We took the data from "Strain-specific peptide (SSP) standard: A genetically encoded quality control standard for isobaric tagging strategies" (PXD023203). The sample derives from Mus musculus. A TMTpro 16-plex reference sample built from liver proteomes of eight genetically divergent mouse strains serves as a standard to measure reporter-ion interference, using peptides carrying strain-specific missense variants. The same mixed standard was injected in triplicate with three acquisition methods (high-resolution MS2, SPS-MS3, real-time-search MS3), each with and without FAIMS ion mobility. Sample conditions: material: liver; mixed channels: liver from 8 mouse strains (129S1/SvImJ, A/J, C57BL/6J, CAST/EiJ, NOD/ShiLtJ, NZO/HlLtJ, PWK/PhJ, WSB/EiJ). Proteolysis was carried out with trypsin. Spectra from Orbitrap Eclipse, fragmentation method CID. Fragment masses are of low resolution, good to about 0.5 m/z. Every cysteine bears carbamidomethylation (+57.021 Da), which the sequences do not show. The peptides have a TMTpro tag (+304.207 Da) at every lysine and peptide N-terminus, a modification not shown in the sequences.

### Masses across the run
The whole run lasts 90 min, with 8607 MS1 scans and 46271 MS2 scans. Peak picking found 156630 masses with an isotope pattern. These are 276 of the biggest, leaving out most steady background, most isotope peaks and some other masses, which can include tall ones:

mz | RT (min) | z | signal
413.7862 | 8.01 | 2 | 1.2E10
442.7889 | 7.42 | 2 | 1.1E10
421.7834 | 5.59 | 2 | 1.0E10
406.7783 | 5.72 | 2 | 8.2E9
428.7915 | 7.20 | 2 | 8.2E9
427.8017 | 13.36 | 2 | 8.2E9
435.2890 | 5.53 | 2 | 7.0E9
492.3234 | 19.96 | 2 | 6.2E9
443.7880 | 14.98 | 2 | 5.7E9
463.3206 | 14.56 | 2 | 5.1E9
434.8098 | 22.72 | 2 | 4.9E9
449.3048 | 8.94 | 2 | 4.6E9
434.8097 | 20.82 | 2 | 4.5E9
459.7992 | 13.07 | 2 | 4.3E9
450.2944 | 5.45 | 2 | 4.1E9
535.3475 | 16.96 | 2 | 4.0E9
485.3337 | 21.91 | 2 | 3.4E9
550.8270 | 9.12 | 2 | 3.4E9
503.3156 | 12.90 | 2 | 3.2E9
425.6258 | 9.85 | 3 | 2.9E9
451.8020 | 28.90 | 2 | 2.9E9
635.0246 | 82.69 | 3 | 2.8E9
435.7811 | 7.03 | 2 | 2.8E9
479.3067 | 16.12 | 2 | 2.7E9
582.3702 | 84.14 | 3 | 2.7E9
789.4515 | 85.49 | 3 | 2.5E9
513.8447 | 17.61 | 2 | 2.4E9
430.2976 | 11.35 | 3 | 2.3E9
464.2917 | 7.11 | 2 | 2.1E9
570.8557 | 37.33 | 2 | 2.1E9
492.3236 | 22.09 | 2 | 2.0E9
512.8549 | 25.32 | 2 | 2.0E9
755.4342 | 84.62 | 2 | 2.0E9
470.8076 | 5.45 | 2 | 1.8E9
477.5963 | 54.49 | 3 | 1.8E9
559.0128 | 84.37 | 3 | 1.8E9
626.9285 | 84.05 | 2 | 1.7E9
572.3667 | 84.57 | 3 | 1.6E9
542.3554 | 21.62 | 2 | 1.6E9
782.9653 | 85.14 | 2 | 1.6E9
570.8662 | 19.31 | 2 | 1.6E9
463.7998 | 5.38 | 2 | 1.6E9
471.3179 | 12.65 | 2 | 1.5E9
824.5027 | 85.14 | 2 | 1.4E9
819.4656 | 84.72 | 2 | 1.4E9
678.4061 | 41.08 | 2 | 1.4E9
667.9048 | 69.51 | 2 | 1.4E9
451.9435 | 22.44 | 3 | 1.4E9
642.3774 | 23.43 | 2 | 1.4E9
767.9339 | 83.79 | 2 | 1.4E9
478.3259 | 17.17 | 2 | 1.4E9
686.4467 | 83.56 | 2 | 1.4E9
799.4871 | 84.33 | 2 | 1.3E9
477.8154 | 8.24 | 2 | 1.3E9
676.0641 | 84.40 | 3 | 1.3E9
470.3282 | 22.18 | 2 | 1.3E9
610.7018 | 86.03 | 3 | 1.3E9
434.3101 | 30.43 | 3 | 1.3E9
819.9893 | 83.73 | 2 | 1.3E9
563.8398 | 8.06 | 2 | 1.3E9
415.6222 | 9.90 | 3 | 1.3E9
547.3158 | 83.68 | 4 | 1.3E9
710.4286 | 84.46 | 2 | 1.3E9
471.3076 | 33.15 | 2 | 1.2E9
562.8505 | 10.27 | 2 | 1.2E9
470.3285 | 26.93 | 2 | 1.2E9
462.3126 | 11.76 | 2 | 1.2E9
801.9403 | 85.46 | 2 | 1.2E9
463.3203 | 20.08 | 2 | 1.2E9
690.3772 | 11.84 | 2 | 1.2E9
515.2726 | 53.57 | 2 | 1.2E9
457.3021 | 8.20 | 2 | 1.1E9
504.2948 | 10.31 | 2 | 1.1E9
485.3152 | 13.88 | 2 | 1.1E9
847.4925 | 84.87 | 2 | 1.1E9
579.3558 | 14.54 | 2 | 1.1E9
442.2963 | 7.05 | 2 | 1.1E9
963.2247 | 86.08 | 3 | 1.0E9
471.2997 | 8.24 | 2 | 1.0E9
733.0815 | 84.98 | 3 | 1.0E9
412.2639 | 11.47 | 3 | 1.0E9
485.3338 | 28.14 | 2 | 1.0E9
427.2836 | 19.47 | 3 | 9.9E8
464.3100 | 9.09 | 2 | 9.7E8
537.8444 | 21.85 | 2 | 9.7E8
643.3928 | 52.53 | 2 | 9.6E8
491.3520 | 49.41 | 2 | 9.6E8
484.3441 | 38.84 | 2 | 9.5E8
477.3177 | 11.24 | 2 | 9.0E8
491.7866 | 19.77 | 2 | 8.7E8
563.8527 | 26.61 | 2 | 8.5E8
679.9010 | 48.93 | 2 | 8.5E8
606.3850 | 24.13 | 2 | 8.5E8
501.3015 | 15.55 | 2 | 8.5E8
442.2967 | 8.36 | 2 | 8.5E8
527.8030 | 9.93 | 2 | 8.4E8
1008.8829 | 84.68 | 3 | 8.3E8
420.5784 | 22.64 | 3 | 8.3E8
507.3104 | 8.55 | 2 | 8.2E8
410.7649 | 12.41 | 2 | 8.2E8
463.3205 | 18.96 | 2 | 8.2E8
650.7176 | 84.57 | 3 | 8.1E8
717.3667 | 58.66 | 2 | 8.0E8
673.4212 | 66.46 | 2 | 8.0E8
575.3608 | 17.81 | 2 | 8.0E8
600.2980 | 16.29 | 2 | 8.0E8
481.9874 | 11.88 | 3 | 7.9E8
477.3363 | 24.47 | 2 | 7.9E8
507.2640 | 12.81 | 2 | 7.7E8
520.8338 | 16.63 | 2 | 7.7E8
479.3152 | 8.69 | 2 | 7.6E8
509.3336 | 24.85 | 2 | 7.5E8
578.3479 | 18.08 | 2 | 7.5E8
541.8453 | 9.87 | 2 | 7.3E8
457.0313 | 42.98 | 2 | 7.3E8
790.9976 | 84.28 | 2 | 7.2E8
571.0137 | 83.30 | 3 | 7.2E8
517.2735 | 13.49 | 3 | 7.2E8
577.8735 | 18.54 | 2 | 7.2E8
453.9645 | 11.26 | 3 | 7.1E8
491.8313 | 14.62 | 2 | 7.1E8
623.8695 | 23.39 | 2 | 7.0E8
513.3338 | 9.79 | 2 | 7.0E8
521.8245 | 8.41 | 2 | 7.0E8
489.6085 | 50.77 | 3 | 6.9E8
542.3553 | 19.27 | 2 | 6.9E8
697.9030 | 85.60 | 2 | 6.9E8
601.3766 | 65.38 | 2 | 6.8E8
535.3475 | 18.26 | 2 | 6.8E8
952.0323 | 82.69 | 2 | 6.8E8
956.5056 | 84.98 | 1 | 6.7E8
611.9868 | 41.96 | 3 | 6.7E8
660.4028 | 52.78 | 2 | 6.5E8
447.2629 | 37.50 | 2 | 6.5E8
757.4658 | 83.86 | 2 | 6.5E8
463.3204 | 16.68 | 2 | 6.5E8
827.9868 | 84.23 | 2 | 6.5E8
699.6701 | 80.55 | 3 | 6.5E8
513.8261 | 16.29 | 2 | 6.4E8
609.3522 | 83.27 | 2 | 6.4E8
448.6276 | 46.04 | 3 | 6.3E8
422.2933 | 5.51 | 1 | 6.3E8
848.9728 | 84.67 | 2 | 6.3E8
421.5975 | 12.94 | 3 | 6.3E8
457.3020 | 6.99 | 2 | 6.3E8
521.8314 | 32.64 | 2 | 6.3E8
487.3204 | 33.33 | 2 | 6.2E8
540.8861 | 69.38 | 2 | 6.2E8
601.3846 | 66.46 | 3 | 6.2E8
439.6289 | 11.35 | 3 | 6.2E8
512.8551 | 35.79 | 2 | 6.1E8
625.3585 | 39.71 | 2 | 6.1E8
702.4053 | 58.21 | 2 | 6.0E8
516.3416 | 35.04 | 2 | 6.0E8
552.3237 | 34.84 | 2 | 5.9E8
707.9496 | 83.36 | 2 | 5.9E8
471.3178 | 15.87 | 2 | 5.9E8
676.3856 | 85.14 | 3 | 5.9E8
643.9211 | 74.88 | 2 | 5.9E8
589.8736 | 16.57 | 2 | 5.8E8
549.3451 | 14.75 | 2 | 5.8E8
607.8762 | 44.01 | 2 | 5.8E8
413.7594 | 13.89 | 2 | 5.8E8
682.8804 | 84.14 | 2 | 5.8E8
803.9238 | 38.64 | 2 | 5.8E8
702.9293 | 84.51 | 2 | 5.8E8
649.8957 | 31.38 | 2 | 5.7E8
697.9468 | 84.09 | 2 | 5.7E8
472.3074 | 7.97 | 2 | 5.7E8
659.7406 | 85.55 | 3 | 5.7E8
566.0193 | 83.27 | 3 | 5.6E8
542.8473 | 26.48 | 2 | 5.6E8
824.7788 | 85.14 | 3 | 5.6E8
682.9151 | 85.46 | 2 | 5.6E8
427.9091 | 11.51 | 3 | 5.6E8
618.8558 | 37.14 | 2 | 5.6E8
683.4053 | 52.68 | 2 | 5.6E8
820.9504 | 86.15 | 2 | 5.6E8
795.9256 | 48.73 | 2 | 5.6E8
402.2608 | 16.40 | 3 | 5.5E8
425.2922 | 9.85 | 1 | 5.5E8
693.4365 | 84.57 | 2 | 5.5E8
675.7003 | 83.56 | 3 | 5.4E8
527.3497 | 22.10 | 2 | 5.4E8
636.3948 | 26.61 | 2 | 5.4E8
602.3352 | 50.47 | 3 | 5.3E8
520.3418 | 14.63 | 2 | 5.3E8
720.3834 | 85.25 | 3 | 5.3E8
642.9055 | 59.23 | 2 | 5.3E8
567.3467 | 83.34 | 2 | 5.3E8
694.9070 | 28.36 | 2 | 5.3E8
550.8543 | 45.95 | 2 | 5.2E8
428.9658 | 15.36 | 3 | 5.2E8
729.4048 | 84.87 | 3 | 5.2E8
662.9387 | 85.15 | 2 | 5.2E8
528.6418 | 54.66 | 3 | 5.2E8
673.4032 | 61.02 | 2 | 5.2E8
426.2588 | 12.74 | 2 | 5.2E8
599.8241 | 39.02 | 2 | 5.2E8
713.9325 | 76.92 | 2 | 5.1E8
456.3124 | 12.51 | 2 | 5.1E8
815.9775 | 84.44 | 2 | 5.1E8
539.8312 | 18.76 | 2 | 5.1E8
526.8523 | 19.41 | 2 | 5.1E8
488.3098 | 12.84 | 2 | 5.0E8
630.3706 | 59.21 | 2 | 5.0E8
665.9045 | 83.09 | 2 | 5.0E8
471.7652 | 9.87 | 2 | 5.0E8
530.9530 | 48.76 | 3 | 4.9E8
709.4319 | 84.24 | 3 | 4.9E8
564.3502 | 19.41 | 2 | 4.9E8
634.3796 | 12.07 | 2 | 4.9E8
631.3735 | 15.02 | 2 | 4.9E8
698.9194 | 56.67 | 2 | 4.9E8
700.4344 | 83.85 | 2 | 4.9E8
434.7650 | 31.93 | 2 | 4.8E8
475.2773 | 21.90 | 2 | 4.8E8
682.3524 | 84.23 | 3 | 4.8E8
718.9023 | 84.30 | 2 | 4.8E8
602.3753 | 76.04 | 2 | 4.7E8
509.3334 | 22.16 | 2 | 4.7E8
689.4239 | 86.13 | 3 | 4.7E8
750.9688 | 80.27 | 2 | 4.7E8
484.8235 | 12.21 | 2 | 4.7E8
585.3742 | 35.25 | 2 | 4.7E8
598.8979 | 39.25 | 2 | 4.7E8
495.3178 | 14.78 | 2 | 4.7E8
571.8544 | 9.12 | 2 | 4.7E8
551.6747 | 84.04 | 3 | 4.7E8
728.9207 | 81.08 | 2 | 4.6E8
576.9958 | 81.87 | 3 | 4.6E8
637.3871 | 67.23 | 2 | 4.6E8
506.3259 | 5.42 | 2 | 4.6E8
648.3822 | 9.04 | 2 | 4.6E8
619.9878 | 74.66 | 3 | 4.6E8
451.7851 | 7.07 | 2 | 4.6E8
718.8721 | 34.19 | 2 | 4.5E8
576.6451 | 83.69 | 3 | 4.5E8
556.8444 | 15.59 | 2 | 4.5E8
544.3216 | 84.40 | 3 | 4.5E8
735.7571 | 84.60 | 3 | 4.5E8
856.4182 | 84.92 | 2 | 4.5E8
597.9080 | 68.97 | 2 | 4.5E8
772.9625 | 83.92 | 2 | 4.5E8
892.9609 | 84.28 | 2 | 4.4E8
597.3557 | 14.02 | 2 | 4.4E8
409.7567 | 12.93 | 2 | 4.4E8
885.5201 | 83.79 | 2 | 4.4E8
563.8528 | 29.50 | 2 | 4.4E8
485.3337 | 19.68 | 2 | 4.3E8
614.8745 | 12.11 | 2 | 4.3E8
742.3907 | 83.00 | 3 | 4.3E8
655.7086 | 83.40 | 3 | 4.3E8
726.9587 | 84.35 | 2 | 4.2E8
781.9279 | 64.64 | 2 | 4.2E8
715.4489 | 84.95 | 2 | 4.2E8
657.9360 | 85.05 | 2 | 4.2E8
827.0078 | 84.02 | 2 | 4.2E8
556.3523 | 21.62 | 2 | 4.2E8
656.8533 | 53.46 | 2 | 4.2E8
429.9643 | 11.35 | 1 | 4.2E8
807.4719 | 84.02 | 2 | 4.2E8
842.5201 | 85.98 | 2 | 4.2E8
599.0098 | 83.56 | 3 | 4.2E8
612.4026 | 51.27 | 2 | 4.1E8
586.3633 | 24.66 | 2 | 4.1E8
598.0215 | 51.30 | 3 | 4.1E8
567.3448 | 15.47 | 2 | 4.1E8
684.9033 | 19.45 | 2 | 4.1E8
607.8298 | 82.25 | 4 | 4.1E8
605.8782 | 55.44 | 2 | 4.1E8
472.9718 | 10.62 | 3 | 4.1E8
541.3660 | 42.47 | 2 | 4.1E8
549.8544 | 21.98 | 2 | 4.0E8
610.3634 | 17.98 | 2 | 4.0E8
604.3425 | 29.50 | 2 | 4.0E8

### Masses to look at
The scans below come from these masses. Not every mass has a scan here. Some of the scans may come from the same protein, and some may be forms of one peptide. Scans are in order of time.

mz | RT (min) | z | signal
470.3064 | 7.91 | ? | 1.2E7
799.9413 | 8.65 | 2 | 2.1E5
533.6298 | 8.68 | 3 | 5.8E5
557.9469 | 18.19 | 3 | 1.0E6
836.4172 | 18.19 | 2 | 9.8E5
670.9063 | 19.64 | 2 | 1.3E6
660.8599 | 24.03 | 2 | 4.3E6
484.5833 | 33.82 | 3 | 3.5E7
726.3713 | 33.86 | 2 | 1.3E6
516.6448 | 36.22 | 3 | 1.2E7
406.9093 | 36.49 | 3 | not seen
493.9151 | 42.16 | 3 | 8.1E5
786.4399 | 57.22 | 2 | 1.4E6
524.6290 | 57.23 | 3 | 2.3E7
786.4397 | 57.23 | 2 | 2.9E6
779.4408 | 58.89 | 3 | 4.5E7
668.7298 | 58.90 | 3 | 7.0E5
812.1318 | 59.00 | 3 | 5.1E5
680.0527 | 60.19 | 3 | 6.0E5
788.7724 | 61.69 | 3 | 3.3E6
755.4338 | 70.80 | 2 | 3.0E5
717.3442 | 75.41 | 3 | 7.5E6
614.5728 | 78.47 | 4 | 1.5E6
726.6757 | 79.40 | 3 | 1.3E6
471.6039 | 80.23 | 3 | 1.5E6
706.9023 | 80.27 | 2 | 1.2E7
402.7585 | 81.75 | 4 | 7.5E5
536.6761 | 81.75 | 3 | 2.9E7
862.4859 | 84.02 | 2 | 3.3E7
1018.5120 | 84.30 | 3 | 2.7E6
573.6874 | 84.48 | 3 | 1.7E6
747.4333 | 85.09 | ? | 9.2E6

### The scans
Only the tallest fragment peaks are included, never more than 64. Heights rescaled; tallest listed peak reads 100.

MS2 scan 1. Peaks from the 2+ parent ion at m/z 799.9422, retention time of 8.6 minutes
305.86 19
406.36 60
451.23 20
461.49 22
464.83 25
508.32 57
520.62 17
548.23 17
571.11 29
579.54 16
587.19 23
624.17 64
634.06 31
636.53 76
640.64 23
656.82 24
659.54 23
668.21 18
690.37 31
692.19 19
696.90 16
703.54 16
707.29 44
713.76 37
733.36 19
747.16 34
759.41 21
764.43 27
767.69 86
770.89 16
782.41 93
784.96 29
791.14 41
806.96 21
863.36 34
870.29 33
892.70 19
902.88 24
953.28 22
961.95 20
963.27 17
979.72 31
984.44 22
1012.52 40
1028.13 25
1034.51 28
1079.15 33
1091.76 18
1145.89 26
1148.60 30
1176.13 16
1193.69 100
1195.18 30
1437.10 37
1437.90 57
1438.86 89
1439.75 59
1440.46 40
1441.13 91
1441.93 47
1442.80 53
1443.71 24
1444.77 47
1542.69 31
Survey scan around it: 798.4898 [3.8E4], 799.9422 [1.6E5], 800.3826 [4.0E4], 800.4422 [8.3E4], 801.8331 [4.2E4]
Identified fragments: y1 +K 451.23, y2 +G 508.32, y3 +A 579.54, y4 +G 636.53, y5 +A 707.29, y6 +G 764.43, y13 1193.69, b1 +T 406.36, b9 892.70, b10 +A 963.27, b12 +GA 1091.76, b13 +G 1148.60, parent-18(2+) 791.14
ID: TGGGGGGSGAGAGK, probability 0.99

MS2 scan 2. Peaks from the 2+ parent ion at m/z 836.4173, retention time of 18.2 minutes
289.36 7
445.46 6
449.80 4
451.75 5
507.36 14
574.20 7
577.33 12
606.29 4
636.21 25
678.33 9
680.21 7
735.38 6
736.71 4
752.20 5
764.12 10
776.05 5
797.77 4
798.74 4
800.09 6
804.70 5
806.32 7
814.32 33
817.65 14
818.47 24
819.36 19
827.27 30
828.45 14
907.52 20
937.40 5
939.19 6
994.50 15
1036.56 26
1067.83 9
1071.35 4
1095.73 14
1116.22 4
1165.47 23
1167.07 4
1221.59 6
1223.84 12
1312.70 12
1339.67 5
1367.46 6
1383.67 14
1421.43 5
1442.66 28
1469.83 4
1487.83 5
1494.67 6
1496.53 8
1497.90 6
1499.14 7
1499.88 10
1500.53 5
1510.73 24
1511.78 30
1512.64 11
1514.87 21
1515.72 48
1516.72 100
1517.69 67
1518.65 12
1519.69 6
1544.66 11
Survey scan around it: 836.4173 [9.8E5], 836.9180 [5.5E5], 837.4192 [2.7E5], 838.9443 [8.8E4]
Identified fragments: y2 +NR 289.36, y4 +FA 507.36, y5 +E 636.21, y8 +TAE 937.40, y9 +G 994.50, y10 +T 1095.73, b3 +GSQ 577.33, b4 +T 678.33, b5 +G 735.38, b7 +TA 907.52, b8 +E 1036.56, b9 +E 1165.47, b10 +F 1312.70, b11 +A 1383.67, b12 +N 1497.90, b6-18 818.47, a12 1469.83, parent-18(2+) 827.27
ID: GSQTGTAEEFANR, probability 0.99

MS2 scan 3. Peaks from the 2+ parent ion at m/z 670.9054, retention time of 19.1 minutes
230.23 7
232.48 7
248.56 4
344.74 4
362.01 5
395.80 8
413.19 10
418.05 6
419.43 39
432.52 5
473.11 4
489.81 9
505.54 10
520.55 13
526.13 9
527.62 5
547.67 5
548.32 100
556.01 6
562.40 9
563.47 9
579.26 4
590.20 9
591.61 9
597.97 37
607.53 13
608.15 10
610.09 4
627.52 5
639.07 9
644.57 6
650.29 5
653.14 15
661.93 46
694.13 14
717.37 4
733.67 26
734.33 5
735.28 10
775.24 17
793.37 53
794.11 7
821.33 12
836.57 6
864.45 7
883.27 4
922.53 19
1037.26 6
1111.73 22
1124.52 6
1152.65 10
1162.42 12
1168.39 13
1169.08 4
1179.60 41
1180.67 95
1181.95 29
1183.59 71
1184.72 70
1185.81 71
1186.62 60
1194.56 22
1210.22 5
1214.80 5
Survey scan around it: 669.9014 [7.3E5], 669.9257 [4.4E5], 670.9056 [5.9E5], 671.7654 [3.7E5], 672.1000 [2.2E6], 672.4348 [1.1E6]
Identified fragments: none made
ID: unknown

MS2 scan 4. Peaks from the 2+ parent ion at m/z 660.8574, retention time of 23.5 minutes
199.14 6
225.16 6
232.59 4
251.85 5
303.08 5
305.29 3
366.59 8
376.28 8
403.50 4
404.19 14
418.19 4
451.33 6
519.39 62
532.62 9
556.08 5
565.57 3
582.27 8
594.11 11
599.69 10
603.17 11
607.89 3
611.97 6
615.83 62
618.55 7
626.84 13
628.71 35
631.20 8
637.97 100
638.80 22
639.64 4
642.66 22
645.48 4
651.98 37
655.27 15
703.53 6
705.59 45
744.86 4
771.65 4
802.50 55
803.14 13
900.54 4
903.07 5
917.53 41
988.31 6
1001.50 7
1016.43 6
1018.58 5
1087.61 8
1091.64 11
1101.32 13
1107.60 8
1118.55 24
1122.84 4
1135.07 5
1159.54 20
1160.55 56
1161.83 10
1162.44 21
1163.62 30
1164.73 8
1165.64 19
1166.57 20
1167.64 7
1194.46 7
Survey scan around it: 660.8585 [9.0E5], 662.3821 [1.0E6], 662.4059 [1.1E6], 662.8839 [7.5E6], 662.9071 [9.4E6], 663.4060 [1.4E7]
Identified fragments: y3 +S(fo)QR 418.19, y6 +SPT 703.53, y7 +V 802.50, y8 +D 917.53, b3 +VDV 618.55, b4 +S 705.59, b7 +PTS(fo) 1018.58, y8-17 900.54, a1 376.28, b2 or y4 519.39, parent-18(2+) 651.98
ID: VDVSPTS(fo)QR, probability 0.80; alternatively another sequence or form, probability 0.20

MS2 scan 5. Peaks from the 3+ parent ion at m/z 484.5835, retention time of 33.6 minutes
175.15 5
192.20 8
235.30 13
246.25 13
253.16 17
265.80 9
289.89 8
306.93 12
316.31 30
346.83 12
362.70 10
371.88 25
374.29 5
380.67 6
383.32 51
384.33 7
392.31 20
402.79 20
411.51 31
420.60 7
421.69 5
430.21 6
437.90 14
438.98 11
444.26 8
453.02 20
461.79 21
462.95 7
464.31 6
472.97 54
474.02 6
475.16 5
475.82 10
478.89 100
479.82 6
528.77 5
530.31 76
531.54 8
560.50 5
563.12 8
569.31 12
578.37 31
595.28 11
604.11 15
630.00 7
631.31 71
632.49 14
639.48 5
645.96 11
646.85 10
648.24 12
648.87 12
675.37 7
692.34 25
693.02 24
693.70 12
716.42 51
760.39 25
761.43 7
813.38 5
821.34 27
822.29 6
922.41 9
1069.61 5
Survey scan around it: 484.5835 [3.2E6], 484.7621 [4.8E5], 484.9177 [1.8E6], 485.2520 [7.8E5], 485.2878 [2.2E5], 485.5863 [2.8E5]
Identified fragments: y1 +R 175.15, y2 +A 246.25, y3 +H 383.32, y3(2+) 192.20, y4 +F 530.31, y4(2+) 265.80, y5 +T 631.31, y5(2+) 316.31, y6 +E 760.39, y6(2+) 380.67, y7(2+) +N 437.90, b1 +S 392.31, b2 +W 578.37, b2(2+) 289.89, b3 +N 692.34, b3(2+) 346.83, b4 +E 821.34, b4(2+) 411.51, b5 +T 922.41, b5(2+) 461.79, b6 +F 1069.61, b7(2+) +H 604.11, b8(2+) +A 639.48, y6-18(2+) 371.88, b3-17 675.37, b7-17(2+) or b7-18(2+) 595.28, parent-18(3+) 478.89, y3 isotope 384.33, y5 isotope 632.49, y6 isotope 761.43, b4 isotope 822.29
ID: SWNETFHAR, probability 0.99

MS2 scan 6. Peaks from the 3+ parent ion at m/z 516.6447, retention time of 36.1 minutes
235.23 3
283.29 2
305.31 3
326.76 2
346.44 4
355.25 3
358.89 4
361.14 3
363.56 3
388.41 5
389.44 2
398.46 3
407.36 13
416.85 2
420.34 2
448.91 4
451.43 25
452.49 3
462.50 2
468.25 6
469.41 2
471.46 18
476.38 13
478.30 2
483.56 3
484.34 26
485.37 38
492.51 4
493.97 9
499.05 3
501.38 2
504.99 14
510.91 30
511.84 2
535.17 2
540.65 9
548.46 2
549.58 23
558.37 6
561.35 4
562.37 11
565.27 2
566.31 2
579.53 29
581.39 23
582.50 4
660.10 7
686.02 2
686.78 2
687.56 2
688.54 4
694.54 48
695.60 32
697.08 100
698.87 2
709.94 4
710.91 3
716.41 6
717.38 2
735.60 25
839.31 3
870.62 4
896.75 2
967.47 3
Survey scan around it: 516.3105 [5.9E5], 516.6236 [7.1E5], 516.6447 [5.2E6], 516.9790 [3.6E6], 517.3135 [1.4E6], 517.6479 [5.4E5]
Identified fragments: y1 +K 451.43, y2 +Q 579.53, y3 +H 716.41, y4(2+) +P 407.36, y5 +G 870.62, y6(2+) +P 484.34, b1 +Y 468.25, b2 +L 581.39, b4 +PG 735.60, b6(2+) +PH 485.37, b7(2+) +Q 549.58, y2-17 562.37, b6-18(2+) 476.38, b7-18(2+) or y7(2+) 540.65, parent-18(3+) 510.91, y1 isotope 452.49, b1 isotope 469.41, b2 isotope 582.50, y3 isotope 717.38
ID: YLPGPHQK, probability 0.99

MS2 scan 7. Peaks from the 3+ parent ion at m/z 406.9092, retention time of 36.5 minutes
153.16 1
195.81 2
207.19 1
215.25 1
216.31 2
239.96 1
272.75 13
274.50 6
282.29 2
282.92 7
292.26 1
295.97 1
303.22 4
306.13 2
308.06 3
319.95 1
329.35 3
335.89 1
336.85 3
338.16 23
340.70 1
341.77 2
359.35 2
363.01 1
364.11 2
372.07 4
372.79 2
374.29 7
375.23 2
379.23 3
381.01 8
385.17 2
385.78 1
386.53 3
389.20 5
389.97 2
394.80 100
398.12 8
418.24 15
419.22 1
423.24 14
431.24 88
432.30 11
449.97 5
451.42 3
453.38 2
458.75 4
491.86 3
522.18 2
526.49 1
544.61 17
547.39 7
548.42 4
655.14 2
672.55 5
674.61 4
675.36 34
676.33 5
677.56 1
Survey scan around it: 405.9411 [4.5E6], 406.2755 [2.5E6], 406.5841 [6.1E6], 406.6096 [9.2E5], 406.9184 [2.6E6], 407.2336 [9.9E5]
Identified fragments: y2 +QR 303.22, y3 +A 374.29, y4 +G 431.24, y4(2+) 216.31, y5 +L 544.61, y5(2+) 272.75, y6 +Q 672.55, y6(2+) 336.85, b1 +L 418.24, b2 +E 547.39, b3 +Q 675.36, b3(2+) 338.16, b4(2+) +L 394.80, b5(2+) +G 423.24, y3 isotope 375.23, b1 isotope 419.22, y4 isotope 432.30, b3 isotope 676.33
ID: LEQLGAQR, probability 0.99

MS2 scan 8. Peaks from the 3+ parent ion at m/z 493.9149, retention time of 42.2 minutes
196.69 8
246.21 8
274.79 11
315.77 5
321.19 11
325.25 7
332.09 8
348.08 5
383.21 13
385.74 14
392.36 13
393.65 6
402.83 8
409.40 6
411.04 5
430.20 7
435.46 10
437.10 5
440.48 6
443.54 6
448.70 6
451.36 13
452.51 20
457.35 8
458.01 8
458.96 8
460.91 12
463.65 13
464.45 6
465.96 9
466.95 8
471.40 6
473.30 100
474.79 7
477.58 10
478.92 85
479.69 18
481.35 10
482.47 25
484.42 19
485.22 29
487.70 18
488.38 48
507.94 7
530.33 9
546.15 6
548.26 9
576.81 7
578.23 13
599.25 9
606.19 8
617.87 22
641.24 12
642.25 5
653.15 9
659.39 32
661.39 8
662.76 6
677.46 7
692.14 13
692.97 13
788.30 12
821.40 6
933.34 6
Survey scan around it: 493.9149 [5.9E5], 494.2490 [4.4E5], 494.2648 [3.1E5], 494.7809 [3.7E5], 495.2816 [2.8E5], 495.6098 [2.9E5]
Relative to scan 5, the neutral mass is about 27.99 Da heavier. Shared peaks include that scan's b1, b2, b3, b4, y2, y3 and y4. Shifted by that mass, divided by the ion's charge: that scan's b7(2+) to 617.87, b8(2+) to 653.15, y5 to 659.39, y6 to 788.30.
Identified fragments: y2 +AR 246.21, y3 +H 383.21, y4 +F 530.33, y5 +T(fo) 659.39, y6 +E 788.30, b1 +S 392.36, b2 +W 578.23, b3 +N 692.14, b4 +E 821.40, b7(2+) +T(fo)FH 617.87, b8(2+) +A 653.15
ID: SWNET(fo)FHAR, probability 0.90

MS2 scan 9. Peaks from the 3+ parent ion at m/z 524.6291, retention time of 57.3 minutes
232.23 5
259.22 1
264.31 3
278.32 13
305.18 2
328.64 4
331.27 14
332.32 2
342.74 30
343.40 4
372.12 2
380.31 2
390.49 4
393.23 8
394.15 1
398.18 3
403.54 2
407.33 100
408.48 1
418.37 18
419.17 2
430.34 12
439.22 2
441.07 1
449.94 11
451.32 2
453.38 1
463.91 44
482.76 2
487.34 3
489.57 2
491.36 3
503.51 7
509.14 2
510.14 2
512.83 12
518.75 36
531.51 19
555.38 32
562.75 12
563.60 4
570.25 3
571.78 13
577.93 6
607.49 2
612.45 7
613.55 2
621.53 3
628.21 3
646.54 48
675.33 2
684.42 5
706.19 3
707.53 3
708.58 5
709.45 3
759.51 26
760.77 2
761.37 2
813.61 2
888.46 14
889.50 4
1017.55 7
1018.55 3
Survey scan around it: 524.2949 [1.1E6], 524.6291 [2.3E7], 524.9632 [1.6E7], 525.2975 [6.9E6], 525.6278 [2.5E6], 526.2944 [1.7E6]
Identified fragments: y2 +GR 232.23, y3 +V 331.27, y4 +V 430.34, y5 +T 531.51, y6 +D 646.54, y7 +L 759.51, y8 +E 888.46, y9 +E 1017.55, y10(2+) +H 577.93, b1 +I 418.37, b2 +H 555.38, b2(2+) 278.32, b3 +E 684.42, b3(2+) 342.74, b4(2+) +E 407.33, b5(2+) +L 463.91, b7(2+) +DT 571.78, b8(2+) +V 621.53, b7-18(2+) 562.75, b8-18(2+) 612.45, parent-18(3+) 518.75, y8 isotope 889.50, y9 isotope 1018.55
ID: IHEELDTVVGR, probability 0.99

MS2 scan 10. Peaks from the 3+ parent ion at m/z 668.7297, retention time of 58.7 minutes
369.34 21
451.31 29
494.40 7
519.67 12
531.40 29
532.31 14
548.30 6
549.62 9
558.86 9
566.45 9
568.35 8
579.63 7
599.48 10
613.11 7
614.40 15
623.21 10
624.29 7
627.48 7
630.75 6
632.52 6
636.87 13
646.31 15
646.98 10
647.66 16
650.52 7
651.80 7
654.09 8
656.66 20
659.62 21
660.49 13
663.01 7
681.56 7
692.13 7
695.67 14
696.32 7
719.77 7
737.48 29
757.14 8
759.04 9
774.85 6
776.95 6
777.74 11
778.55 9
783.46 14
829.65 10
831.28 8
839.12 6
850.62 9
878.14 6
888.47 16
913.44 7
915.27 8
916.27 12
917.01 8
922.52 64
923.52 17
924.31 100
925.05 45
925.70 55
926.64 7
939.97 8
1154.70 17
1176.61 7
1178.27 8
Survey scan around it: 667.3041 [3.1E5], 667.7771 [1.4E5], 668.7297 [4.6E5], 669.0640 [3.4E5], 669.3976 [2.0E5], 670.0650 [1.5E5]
Against scan 9, the neutral mass is about 432.30 Da heavier. Recurring here: scan 9's y5, y6 and y8. Shifted by that mass, divided by the ion's charge: that scan's b1 to 850.62 (b2 here), b2(2+) to 494.40 (b3(2+) here).
Identified fragments: y5 531.40, y6 +D 646.31, y8 +EL 888.47, y10 +HE 1154.70, b1(2+) +K 369.34, b2 +I 850.62, b3(2+) +H 494.40, b10-18(2+) 878.14, b4(2+) or b9(3+) 558.86, b1 or b7(2+) 737.48
ID: KIHEELDTVVGR, probability 0.99

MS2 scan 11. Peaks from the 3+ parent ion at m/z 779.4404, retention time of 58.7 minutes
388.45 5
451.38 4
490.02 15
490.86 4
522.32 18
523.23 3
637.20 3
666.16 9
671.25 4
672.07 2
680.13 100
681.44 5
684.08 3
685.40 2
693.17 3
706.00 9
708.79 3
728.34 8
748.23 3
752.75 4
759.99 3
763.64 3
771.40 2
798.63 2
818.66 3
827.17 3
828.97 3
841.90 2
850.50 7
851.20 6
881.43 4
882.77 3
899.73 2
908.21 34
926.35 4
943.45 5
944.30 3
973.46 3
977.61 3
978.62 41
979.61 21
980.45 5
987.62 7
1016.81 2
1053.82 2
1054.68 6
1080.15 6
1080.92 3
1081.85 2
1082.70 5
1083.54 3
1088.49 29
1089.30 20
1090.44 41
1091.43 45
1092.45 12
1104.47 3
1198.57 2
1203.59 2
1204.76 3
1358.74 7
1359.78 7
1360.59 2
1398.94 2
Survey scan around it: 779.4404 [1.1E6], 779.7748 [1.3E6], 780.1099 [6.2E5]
Identified fragments: y1 +K 451.38, y2 +A 522.32, y5 +PFD 881.43, y6 +P 978.62, y6(2+) 490.02, y7(2+) +K 706.00, y9(2+) +NQ 827.17, b5 926.35, b6 +K 1358.74, b6(2+) 680.13, b7(2+) +P 728.34, b9(2+) +PF 850.50, b10(2+) +D 908.21, b11(2+) +A 943.45, b3-18 666.16, y2 isotope 523.23, y6 isotope 979.61, b6 isotope 1359.78
ID: SYENQKPPFDAK, probability 0.99

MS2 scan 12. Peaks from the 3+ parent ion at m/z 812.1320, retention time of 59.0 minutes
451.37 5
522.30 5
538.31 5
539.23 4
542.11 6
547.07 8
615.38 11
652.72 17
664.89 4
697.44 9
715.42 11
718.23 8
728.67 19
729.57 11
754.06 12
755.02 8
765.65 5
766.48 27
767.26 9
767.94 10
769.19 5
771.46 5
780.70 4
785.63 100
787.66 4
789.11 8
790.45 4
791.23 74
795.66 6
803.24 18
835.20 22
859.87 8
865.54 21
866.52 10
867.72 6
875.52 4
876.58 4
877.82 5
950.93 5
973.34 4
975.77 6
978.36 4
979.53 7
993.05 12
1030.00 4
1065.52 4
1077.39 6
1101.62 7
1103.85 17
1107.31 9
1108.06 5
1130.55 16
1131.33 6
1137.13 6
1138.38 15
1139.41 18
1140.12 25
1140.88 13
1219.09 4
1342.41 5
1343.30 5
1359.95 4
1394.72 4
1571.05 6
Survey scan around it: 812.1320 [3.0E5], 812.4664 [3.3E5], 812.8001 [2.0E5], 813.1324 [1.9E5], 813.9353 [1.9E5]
Identified fragments: y1 +K 451.37, y4 +NNS 766.48, y5 +V 865.54, y7(2+) +NI 547.07, b5(2+) 615.38, b8(2+) +LNI 785.63, b9(2+) +V 835.20, y5 isotope 866.52
ID: KSEEM(ox)LNIVNNSK, probability 0.99

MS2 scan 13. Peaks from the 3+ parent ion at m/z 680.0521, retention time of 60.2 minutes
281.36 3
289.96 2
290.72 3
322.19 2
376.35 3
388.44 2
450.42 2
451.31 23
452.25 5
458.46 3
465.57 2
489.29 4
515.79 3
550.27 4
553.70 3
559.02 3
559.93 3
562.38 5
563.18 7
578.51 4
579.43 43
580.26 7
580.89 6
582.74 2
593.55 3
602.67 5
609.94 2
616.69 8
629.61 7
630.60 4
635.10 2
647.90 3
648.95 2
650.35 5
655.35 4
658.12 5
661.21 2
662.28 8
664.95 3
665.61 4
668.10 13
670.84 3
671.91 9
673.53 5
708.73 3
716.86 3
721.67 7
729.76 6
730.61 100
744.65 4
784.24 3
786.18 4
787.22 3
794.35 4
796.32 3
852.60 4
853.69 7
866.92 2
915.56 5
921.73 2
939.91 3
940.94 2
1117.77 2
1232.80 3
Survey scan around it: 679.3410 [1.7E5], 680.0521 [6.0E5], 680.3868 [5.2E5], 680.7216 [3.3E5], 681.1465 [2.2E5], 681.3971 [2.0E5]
Identified fragments: y1 +K 451.31, y2 +Q 579.43, b1 +A 376.35, b2 +L 489.29, b4 +LA 673.53, b6 +NQ 915.56, b7(2+) +D 515.79, b8 +S 1117.77, b9 +D 1232.80, b11(2+) +QV 730.61, b10-18(2+) 671.91, y1 isotope 452.25, y2 isotope 580.26
ID: ALLANQDSDQVQK, probability 0.99

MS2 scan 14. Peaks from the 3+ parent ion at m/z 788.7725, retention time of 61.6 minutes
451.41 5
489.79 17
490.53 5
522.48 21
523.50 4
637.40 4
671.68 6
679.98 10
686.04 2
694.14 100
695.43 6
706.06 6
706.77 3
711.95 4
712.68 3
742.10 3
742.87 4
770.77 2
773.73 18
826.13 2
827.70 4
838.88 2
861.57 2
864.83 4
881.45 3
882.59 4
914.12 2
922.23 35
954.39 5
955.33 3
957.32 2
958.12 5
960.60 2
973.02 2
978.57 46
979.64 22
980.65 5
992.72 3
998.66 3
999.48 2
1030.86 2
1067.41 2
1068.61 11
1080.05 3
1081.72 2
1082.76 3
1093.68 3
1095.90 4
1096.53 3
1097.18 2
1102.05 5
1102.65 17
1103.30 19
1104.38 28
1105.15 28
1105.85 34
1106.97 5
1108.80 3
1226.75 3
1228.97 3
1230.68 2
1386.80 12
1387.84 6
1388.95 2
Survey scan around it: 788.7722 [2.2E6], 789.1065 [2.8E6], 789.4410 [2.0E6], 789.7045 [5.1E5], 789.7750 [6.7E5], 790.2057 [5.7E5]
Against scan 11, the neutral mass is about 28.00 Da heavier. Recurring here: scan 11's y1, y2, y5, y6, y6(2+) and y7(2+). Shifted by that mass, divided by the ion's charge: scan 11's b5 to 954.39, b6 to 1386.80, b6(2+) to 694.14, b10(2+) to 922.23.
Identified fragments: y1 +K 451.41, y2 +A 522.48, y3 +D 637.40, y5 +PF 881.45, y6 +P 978.57, y6(2+) 489.79, y7(2+) +K 706.06, b5 954.39, b6 +K 1386.80, b6(2+) 694.14, b10(2+) 922.23, y2 isotope 523.50, b5 isotope 955.33, y6 isotope 979.64, b6 isotope 1387.84
ID: S(fo)YENQKPPFDAK, probability 0.90

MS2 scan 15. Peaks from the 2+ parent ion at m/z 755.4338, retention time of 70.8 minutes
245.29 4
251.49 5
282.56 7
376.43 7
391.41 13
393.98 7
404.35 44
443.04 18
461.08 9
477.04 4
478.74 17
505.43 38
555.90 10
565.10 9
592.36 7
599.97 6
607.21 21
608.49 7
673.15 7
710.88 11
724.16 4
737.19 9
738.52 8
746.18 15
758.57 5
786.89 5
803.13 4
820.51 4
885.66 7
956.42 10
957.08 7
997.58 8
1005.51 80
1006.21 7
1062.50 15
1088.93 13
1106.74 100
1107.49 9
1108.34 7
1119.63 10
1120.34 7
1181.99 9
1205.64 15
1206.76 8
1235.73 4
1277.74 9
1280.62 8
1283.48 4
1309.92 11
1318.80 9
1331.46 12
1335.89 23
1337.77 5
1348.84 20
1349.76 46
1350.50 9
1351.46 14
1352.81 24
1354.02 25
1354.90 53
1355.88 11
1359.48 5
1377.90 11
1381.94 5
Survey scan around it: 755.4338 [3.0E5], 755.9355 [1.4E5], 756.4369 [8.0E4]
Identified fragments: y3 +SER 391.41, y9 1005.51, y10 +T 1106.74, b1 +V 404.35, b2 +T 505.43, b6 885.66, b8 +AY 1119.63, b10 +SE 1335.89, y5-17 608.49, y7-17 820.51, a1 376.43, a5 758.57
ID: VTPAIVAYSER, probability 0.99

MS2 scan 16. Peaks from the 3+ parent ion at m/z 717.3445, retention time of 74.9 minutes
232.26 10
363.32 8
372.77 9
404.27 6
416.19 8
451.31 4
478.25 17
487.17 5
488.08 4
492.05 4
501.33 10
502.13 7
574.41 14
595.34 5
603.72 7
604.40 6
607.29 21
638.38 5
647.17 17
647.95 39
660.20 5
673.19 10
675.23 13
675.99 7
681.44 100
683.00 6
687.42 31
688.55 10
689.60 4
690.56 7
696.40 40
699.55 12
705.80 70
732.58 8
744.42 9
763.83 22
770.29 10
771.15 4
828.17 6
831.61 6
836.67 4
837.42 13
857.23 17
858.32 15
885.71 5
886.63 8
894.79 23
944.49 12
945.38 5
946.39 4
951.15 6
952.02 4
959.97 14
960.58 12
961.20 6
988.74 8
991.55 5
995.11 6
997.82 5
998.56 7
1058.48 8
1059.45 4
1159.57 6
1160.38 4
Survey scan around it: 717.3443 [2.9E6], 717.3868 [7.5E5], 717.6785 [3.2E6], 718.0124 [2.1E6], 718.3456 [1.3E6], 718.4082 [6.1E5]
Identified fragments: y2 +GR 232.26, y3 +M 363.32, y4 +D 478.25, y5 +E 607.29, y6 +Y 770.29, y7 +S 857.23, y8 +S 944.49, y9 +N 1058.48, y10 +T 1159.57, y11(2+) +C 660.20, y13(2+) +GS 732.58, b1 +V 404.27, b3 +GL 574.41, b4 +I 687.42, b5 +G 744.42, b5(2+) 372.77, b6 +S 831.61, b7 +C 991.55, b10(2+) +TNS 647.17, b14(2+) 894.79, b15(2+) +M 959.97, b16(2+) +G 988.74, b4 isotope 688.55, y6 isotope 771.15, y8 isotope 945.38, y9 isotope 1059.45, y10 isotope 1160.38
ID: VGLIGSCTNSSYEDMGR, probability 0.99

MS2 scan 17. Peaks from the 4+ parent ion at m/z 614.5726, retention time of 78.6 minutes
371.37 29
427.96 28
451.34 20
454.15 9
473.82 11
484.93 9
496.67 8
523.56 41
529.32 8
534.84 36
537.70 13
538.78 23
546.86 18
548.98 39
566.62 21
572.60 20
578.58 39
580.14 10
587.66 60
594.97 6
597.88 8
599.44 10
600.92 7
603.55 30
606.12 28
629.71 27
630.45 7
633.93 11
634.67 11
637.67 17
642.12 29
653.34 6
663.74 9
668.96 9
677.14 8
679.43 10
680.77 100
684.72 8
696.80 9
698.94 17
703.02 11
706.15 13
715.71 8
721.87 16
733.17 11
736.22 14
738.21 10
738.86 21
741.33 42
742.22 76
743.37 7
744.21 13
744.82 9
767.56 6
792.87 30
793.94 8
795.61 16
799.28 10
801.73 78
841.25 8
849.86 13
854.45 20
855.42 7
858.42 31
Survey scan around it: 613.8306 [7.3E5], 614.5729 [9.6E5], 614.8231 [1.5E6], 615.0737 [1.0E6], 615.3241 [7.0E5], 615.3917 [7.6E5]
Identified fragments: y1 +K 451.34, y6(2+) 523.56, y7(2+) +Q 587.66, y8(2+) +W 680.77, y9(3+) +Q 496.67, y10(2+) +N 801.73, y10(3+) 534.84, y11(2+) +I 858.42, b3 +CIY 741.33, b4 +I 854.45, b7(2+) +NQW 642.12, b8(2+) +Q 706.15, b4 isotope 855.42
ID: CIYINQWQVNHDEK, probability 0.99

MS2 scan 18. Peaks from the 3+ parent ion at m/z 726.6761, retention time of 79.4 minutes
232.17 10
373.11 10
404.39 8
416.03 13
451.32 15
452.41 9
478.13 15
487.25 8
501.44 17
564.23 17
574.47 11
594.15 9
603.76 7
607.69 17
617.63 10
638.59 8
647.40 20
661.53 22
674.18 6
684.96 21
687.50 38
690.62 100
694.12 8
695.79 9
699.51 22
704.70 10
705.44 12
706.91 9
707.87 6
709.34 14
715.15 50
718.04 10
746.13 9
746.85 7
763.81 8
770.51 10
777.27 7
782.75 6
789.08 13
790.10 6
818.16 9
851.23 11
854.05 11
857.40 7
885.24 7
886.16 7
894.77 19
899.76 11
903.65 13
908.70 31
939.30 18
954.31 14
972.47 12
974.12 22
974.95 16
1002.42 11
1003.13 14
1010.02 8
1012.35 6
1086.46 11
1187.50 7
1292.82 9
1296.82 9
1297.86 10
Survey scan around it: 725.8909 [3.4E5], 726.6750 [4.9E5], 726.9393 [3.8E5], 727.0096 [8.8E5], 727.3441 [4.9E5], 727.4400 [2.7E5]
Relative to scan 16, this peptide measures about 27.99 Da heavier. Recurring here: scan 16's b1, b3, b4, b10(2+), y2, y4 and y6. Moved by the same mass, divided by the ion's charge: scan 16's b14(2+) to 908.70, b15(2+) to 974.12, b16(2+) to 1002.42, y7 to 885.24, y8 to 972.47.
Identified fragments: y2 +GR 232.17, y4 +DM 478.13, y6 +YE 770.51, y7 +S(fo) 885.24, y8 +S 972.47, y9 +N 1086.46, y10 +T 1187.50, y10(2+) 594.15, y11(2+) +C 674.18, y12(2+) +S 718.04, y13(2+) +G 746.13, b1 +V 404.39, b3 +GL 574.47, b4 +I 687.50, b9(2+) 603.76, b10(2+) +S 647.40, b13(2+) +S(fo)YE 851.23, b14(2+) +D 908.70, b15(2+) +M 974.12, b16(2+) +G 1002.42, b10-18(2+) 638.59, b14-18(2+) 899.76
ID: VGLIGSCTNSS(fo)YEDMGR, probability 0.50; alternatively VGLIGSCTNS(fo)SYEDMGR, probability 0.35

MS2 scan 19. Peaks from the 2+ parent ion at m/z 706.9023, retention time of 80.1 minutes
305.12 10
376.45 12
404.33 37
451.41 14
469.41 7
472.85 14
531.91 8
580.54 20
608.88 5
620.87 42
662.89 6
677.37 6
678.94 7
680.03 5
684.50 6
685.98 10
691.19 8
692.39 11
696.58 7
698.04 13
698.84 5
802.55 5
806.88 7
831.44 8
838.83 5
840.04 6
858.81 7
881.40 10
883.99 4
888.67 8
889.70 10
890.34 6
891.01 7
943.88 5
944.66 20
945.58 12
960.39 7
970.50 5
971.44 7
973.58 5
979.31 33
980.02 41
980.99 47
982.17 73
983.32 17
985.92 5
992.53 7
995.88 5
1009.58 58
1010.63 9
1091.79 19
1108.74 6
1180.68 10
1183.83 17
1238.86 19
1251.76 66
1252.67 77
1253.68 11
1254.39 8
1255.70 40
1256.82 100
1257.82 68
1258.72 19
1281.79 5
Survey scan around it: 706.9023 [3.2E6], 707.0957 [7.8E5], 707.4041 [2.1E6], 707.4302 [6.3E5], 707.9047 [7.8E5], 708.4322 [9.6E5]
Identified fragments: y3 +FFR 469.41, y5 +NL 696.58, y7 +GQ 881.40, y8 +Q 1009.58, b1 +V 404.33, b5 831.44, b6 +L 944.66, b7 +F 1091.79, b8 +F 1238.86, y2-17 305.12, y3-18 451.41, y8-17 992.53, a1 376.45, parent-18(2+) 698.04, b6 isotope 945.58, y8 isotope 1010.63
ID: VQGQNLFFR, probability 0.99

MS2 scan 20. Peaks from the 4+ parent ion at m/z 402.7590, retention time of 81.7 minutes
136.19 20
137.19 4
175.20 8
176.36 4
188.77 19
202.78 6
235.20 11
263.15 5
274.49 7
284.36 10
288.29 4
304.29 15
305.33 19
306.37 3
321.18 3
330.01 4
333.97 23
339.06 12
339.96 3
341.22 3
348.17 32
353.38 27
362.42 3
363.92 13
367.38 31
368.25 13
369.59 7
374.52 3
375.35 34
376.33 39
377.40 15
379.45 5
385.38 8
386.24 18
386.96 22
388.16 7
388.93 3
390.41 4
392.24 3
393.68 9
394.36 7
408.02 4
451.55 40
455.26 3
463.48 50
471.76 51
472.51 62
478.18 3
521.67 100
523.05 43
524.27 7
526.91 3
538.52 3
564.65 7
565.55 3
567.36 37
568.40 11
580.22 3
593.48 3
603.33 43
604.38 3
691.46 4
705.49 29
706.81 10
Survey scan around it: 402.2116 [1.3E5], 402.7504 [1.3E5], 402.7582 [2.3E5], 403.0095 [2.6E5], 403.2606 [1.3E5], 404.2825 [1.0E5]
Identified fragments: y1 +K 451.55, y4(2+) +HLL 408.02, y5(2+) +Q 471.76, y6(2+) +V 521.67, y6(3+) 348.17, y7(2+) +Y 603.33, b2 +VY 567.36, b2(2+) 284.36, b6(2+) 523.05, a1 376.33, immonium Y 136.19, b2 isotope 568.40
ID: VYVQHLLK, probability 0.98

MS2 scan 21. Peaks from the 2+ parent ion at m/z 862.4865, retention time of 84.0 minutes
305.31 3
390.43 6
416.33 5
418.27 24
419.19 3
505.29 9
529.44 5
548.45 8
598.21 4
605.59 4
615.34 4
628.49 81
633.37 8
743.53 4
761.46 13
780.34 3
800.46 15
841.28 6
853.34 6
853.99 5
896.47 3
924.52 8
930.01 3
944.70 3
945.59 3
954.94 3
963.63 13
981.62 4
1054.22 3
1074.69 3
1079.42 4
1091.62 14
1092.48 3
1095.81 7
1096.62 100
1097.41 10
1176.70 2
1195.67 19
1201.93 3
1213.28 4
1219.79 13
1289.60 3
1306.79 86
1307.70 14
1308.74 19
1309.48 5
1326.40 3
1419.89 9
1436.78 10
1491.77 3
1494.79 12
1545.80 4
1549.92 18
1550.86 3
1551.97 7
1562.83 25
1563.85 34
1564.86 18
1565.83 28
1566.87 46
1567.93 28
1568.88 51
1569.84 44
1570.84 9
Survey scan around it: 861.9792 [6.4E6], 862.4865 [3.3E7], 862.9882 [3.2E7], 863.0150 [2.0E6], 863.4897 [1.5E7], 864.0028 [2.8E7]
Identified fragments: y3 +QIR 416.33, y4 +L 529.44, y5 +V 628.49, y7 +GD 800.46, y8 +Y 963.63, y9 +Q 1091.62, y10 +Q 1219.79, y11 +S 1306.79, b1 +L 418.27, b2 +S 505.29, b3 +Q 633.37, b4 +Q 761.46, b5 +Y 924.52, b6 +G 981.62, b7 +D 1096.62, b8 +V 1195.67, b9 +L 1308.74, b10 +Q 1436.78, b11 +I 1549.92, y9-17 1074.69, y11-17 1289.60, b3-18 615.34, b10-17 1419.89, a1 390.43, a5 896.47, b1 isotope 419.19, y9 isotope 1092.48, y11 isotope 1307.70, b11 isotope 1550.86
ID: LSQQYGDVLQIR, probability 0.99

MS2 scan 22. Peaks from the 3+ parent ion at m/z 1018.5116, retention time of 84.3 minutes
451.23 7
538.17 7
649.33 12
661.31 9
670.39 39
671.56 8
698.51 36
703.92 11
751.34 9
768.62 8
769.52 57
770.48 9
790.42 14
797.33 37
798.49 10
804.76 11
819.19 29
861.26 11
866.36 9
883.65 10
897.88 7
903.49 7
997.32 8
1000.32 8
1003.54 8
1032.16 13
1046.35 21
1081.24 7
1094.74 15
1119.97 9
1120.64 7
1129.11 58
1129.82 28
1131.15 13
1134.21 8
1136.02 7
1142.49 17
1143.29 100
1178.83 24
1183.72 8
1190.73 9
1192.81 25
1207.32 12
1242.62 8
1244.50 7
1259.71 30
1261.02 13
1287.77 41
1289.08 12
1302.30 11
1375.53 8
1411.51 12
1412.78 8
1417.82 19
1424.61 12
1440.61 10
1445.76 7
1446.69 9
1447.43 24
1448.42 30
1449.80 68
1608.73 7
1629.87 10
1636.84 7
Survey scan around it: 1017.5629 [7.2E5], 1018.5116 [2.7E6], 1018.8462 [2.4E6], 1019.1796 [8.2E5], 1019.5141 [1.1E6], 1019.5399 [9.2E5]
Identified fragments: y1 +K 451.23, y7 1190.73, y8 +P 1287.77, y9 +H 1424.61, y11 +PD 1636.84, y11(2+) 819.19, y12(2+) +E 883.65, y15(2+) +PPM 1046.35, y16(2+) +P 1094.74, y17(2+) +P 1143.29, y18(2+) +V 1192.81, b3 +SYD 670.39, b4 +V 769.52, b5 +P 866.36, b10 1417.82, b12 +PD 1629.87, b17(2+) 1131.15, b19(2+) +NI 1244.50, b20(2+) +S(fo) 1302.30, y17-18(2+) 1134.21, y18-18(2+) 1183.72, b4-18 751.34, b3 isotope 671.56
ID: SYDVPPPPMEPDHPFYSNIS(fo)K, probability 0.70; alternatively SYDVPPPPMEPDHPFYS(fo)NISK, probability 0.15; alternatively another sequence or form, probability 0.15

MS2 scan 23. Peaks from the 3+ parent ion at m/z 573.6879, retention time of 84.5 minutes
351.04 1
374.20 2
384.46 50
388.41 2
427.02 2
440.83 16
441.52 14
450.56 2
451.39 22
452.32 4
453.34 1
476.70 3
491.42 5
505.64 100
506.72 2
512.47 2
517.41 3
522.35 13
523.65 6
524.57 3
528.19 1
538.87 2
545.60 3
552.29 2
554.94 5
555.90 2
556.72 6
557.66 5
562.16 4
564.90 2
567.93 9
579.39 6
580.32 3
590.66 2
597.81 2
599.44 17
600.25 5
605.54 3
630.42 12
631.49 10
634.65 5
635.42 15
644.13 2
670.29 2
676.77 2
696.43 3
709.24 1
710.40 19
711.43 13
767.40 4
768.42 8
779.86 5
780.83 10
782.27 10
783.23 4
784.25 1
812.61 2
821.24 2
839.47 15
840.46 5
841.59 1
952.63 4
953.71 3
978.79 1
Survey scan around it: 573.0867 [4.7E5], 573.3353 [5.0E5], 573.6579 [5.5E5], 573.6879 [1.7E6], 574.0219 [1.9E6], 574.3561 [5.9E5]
Identified fragments: y1 +K 451.39, y2 +A 522.35, y3 +G 579.39, y4 +M 710.40, y5 +E 839.47, y6 +L 952.63, y6(2+) 476.70, b2 +IV 517.41, b3 +I 630.42, b4(2+) +H 384.46, b5(2+) +L 440.83, b6(2+) +E 505.64, b8(2+) +MG 599.44, parent-18(3+) 567.93, y1 isotope 452.32, y5 isotope 840.46, y6 isotope 953.71
ID: IVIHLEMGAK, probability 0.99

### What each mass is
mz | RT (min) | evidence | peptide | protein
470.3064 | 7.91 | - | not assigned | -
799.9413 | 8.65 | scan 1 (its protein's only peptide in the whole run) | TGGGGGGSGAGAGK | Cebpa (rests on one peptide)
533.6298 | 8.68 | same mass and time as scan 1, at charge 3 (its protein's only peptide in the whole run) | TGGGGGGSGAGAGK | Cebpa (rests on one peptide)
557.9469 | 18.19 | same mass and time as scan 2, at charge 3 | GSQTGTAEEFANR | Por
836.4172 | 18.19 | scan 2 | GSQTGTAEEFANR | Por
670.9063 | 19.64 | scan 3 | not assigned | -
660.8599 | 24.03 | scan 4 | VDVSPTS(fo)QR (uncertain) | Aco2, if the peptide is right
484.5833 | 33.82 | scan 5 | SWNETFHAR | Atp5pd
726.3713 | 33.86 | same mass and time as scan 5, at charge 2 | SWNETFHAR | Atp5pd
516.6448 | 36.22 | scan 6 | YLPGPHQK | Cyp2j5
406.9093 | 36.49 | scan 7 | LEQLGAQR | Por
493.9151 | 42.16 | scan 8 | SWNET(fo)FHAR | Atp5pd
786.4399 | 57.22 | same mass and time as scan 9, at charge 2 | IHEELDTVVGR | Cyp1a2
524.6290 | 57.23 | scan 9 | IHEELDTVVGR | Cyp1a2
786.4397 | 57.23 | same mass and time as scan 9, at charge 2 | IHEELDTVVGR | Cyp1a2
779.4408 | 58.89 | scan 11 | SYENQKPPFDAK | Por
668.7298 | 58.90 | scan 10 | KIHEELDTVVGR | Cyp1a2
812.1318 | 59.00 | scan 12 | KSEEM(ox)LNIVNNSK | Cyp1a2
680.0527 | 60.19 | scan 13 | ALLANQDSDQVQK | Sars2
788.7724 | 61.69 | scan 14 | S(fo)YENQKPPFDAK | Por
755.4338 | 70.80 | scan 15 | VTPAIVAYSER | Hspa14
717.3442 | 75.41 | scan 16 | VGLIGSCTNSSYEDMGR | Aco2
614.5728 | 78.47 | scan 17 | CIYINQWQVNHDEK | Cyp1a2
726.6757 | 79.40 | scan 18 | VGLIGSCTNSS(fo)YEDMGR (site uncertain) | Aco2
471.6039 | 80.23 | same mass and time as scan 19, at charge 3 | VQGQNLFFR | Abhd14b
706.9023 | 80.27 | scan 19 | VQGQNLFFR | Abhd14b
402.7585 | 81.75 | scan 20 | VYVQHLLK | Por
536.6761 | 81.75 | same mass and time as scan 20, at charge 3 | VYVQHLLK | Por
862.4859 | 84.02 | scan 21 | LSQQYGDVLQIR | Cyp1a2 (or a close relative)
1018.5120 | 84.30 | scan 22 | SYDVPPPPMEPDHPFYSNIS(fo)K (site uncertain) | Pgam1
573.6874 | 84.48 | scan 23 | IVIHLEMGAK | Cpq
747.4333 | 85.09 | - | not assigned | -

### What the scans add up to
- Scans 2, 7, 11, 14 and 20: 4 peptides of NADPH--cytochrome P450 reductase (Por, P37040). These scans cover residues 85-97, 192-199, 268-279 and 603-610 of its 678 residues.
- Scans 9, 10, 12, 17 and 21: 5 peptides of Cytochrome P450 1A2 (Cyp1a2, P00186). These scans cover residues 67-78, 211-223, 340-351 and 404-417 of its 513 residues. 1 of the peptides could also come from a close relative.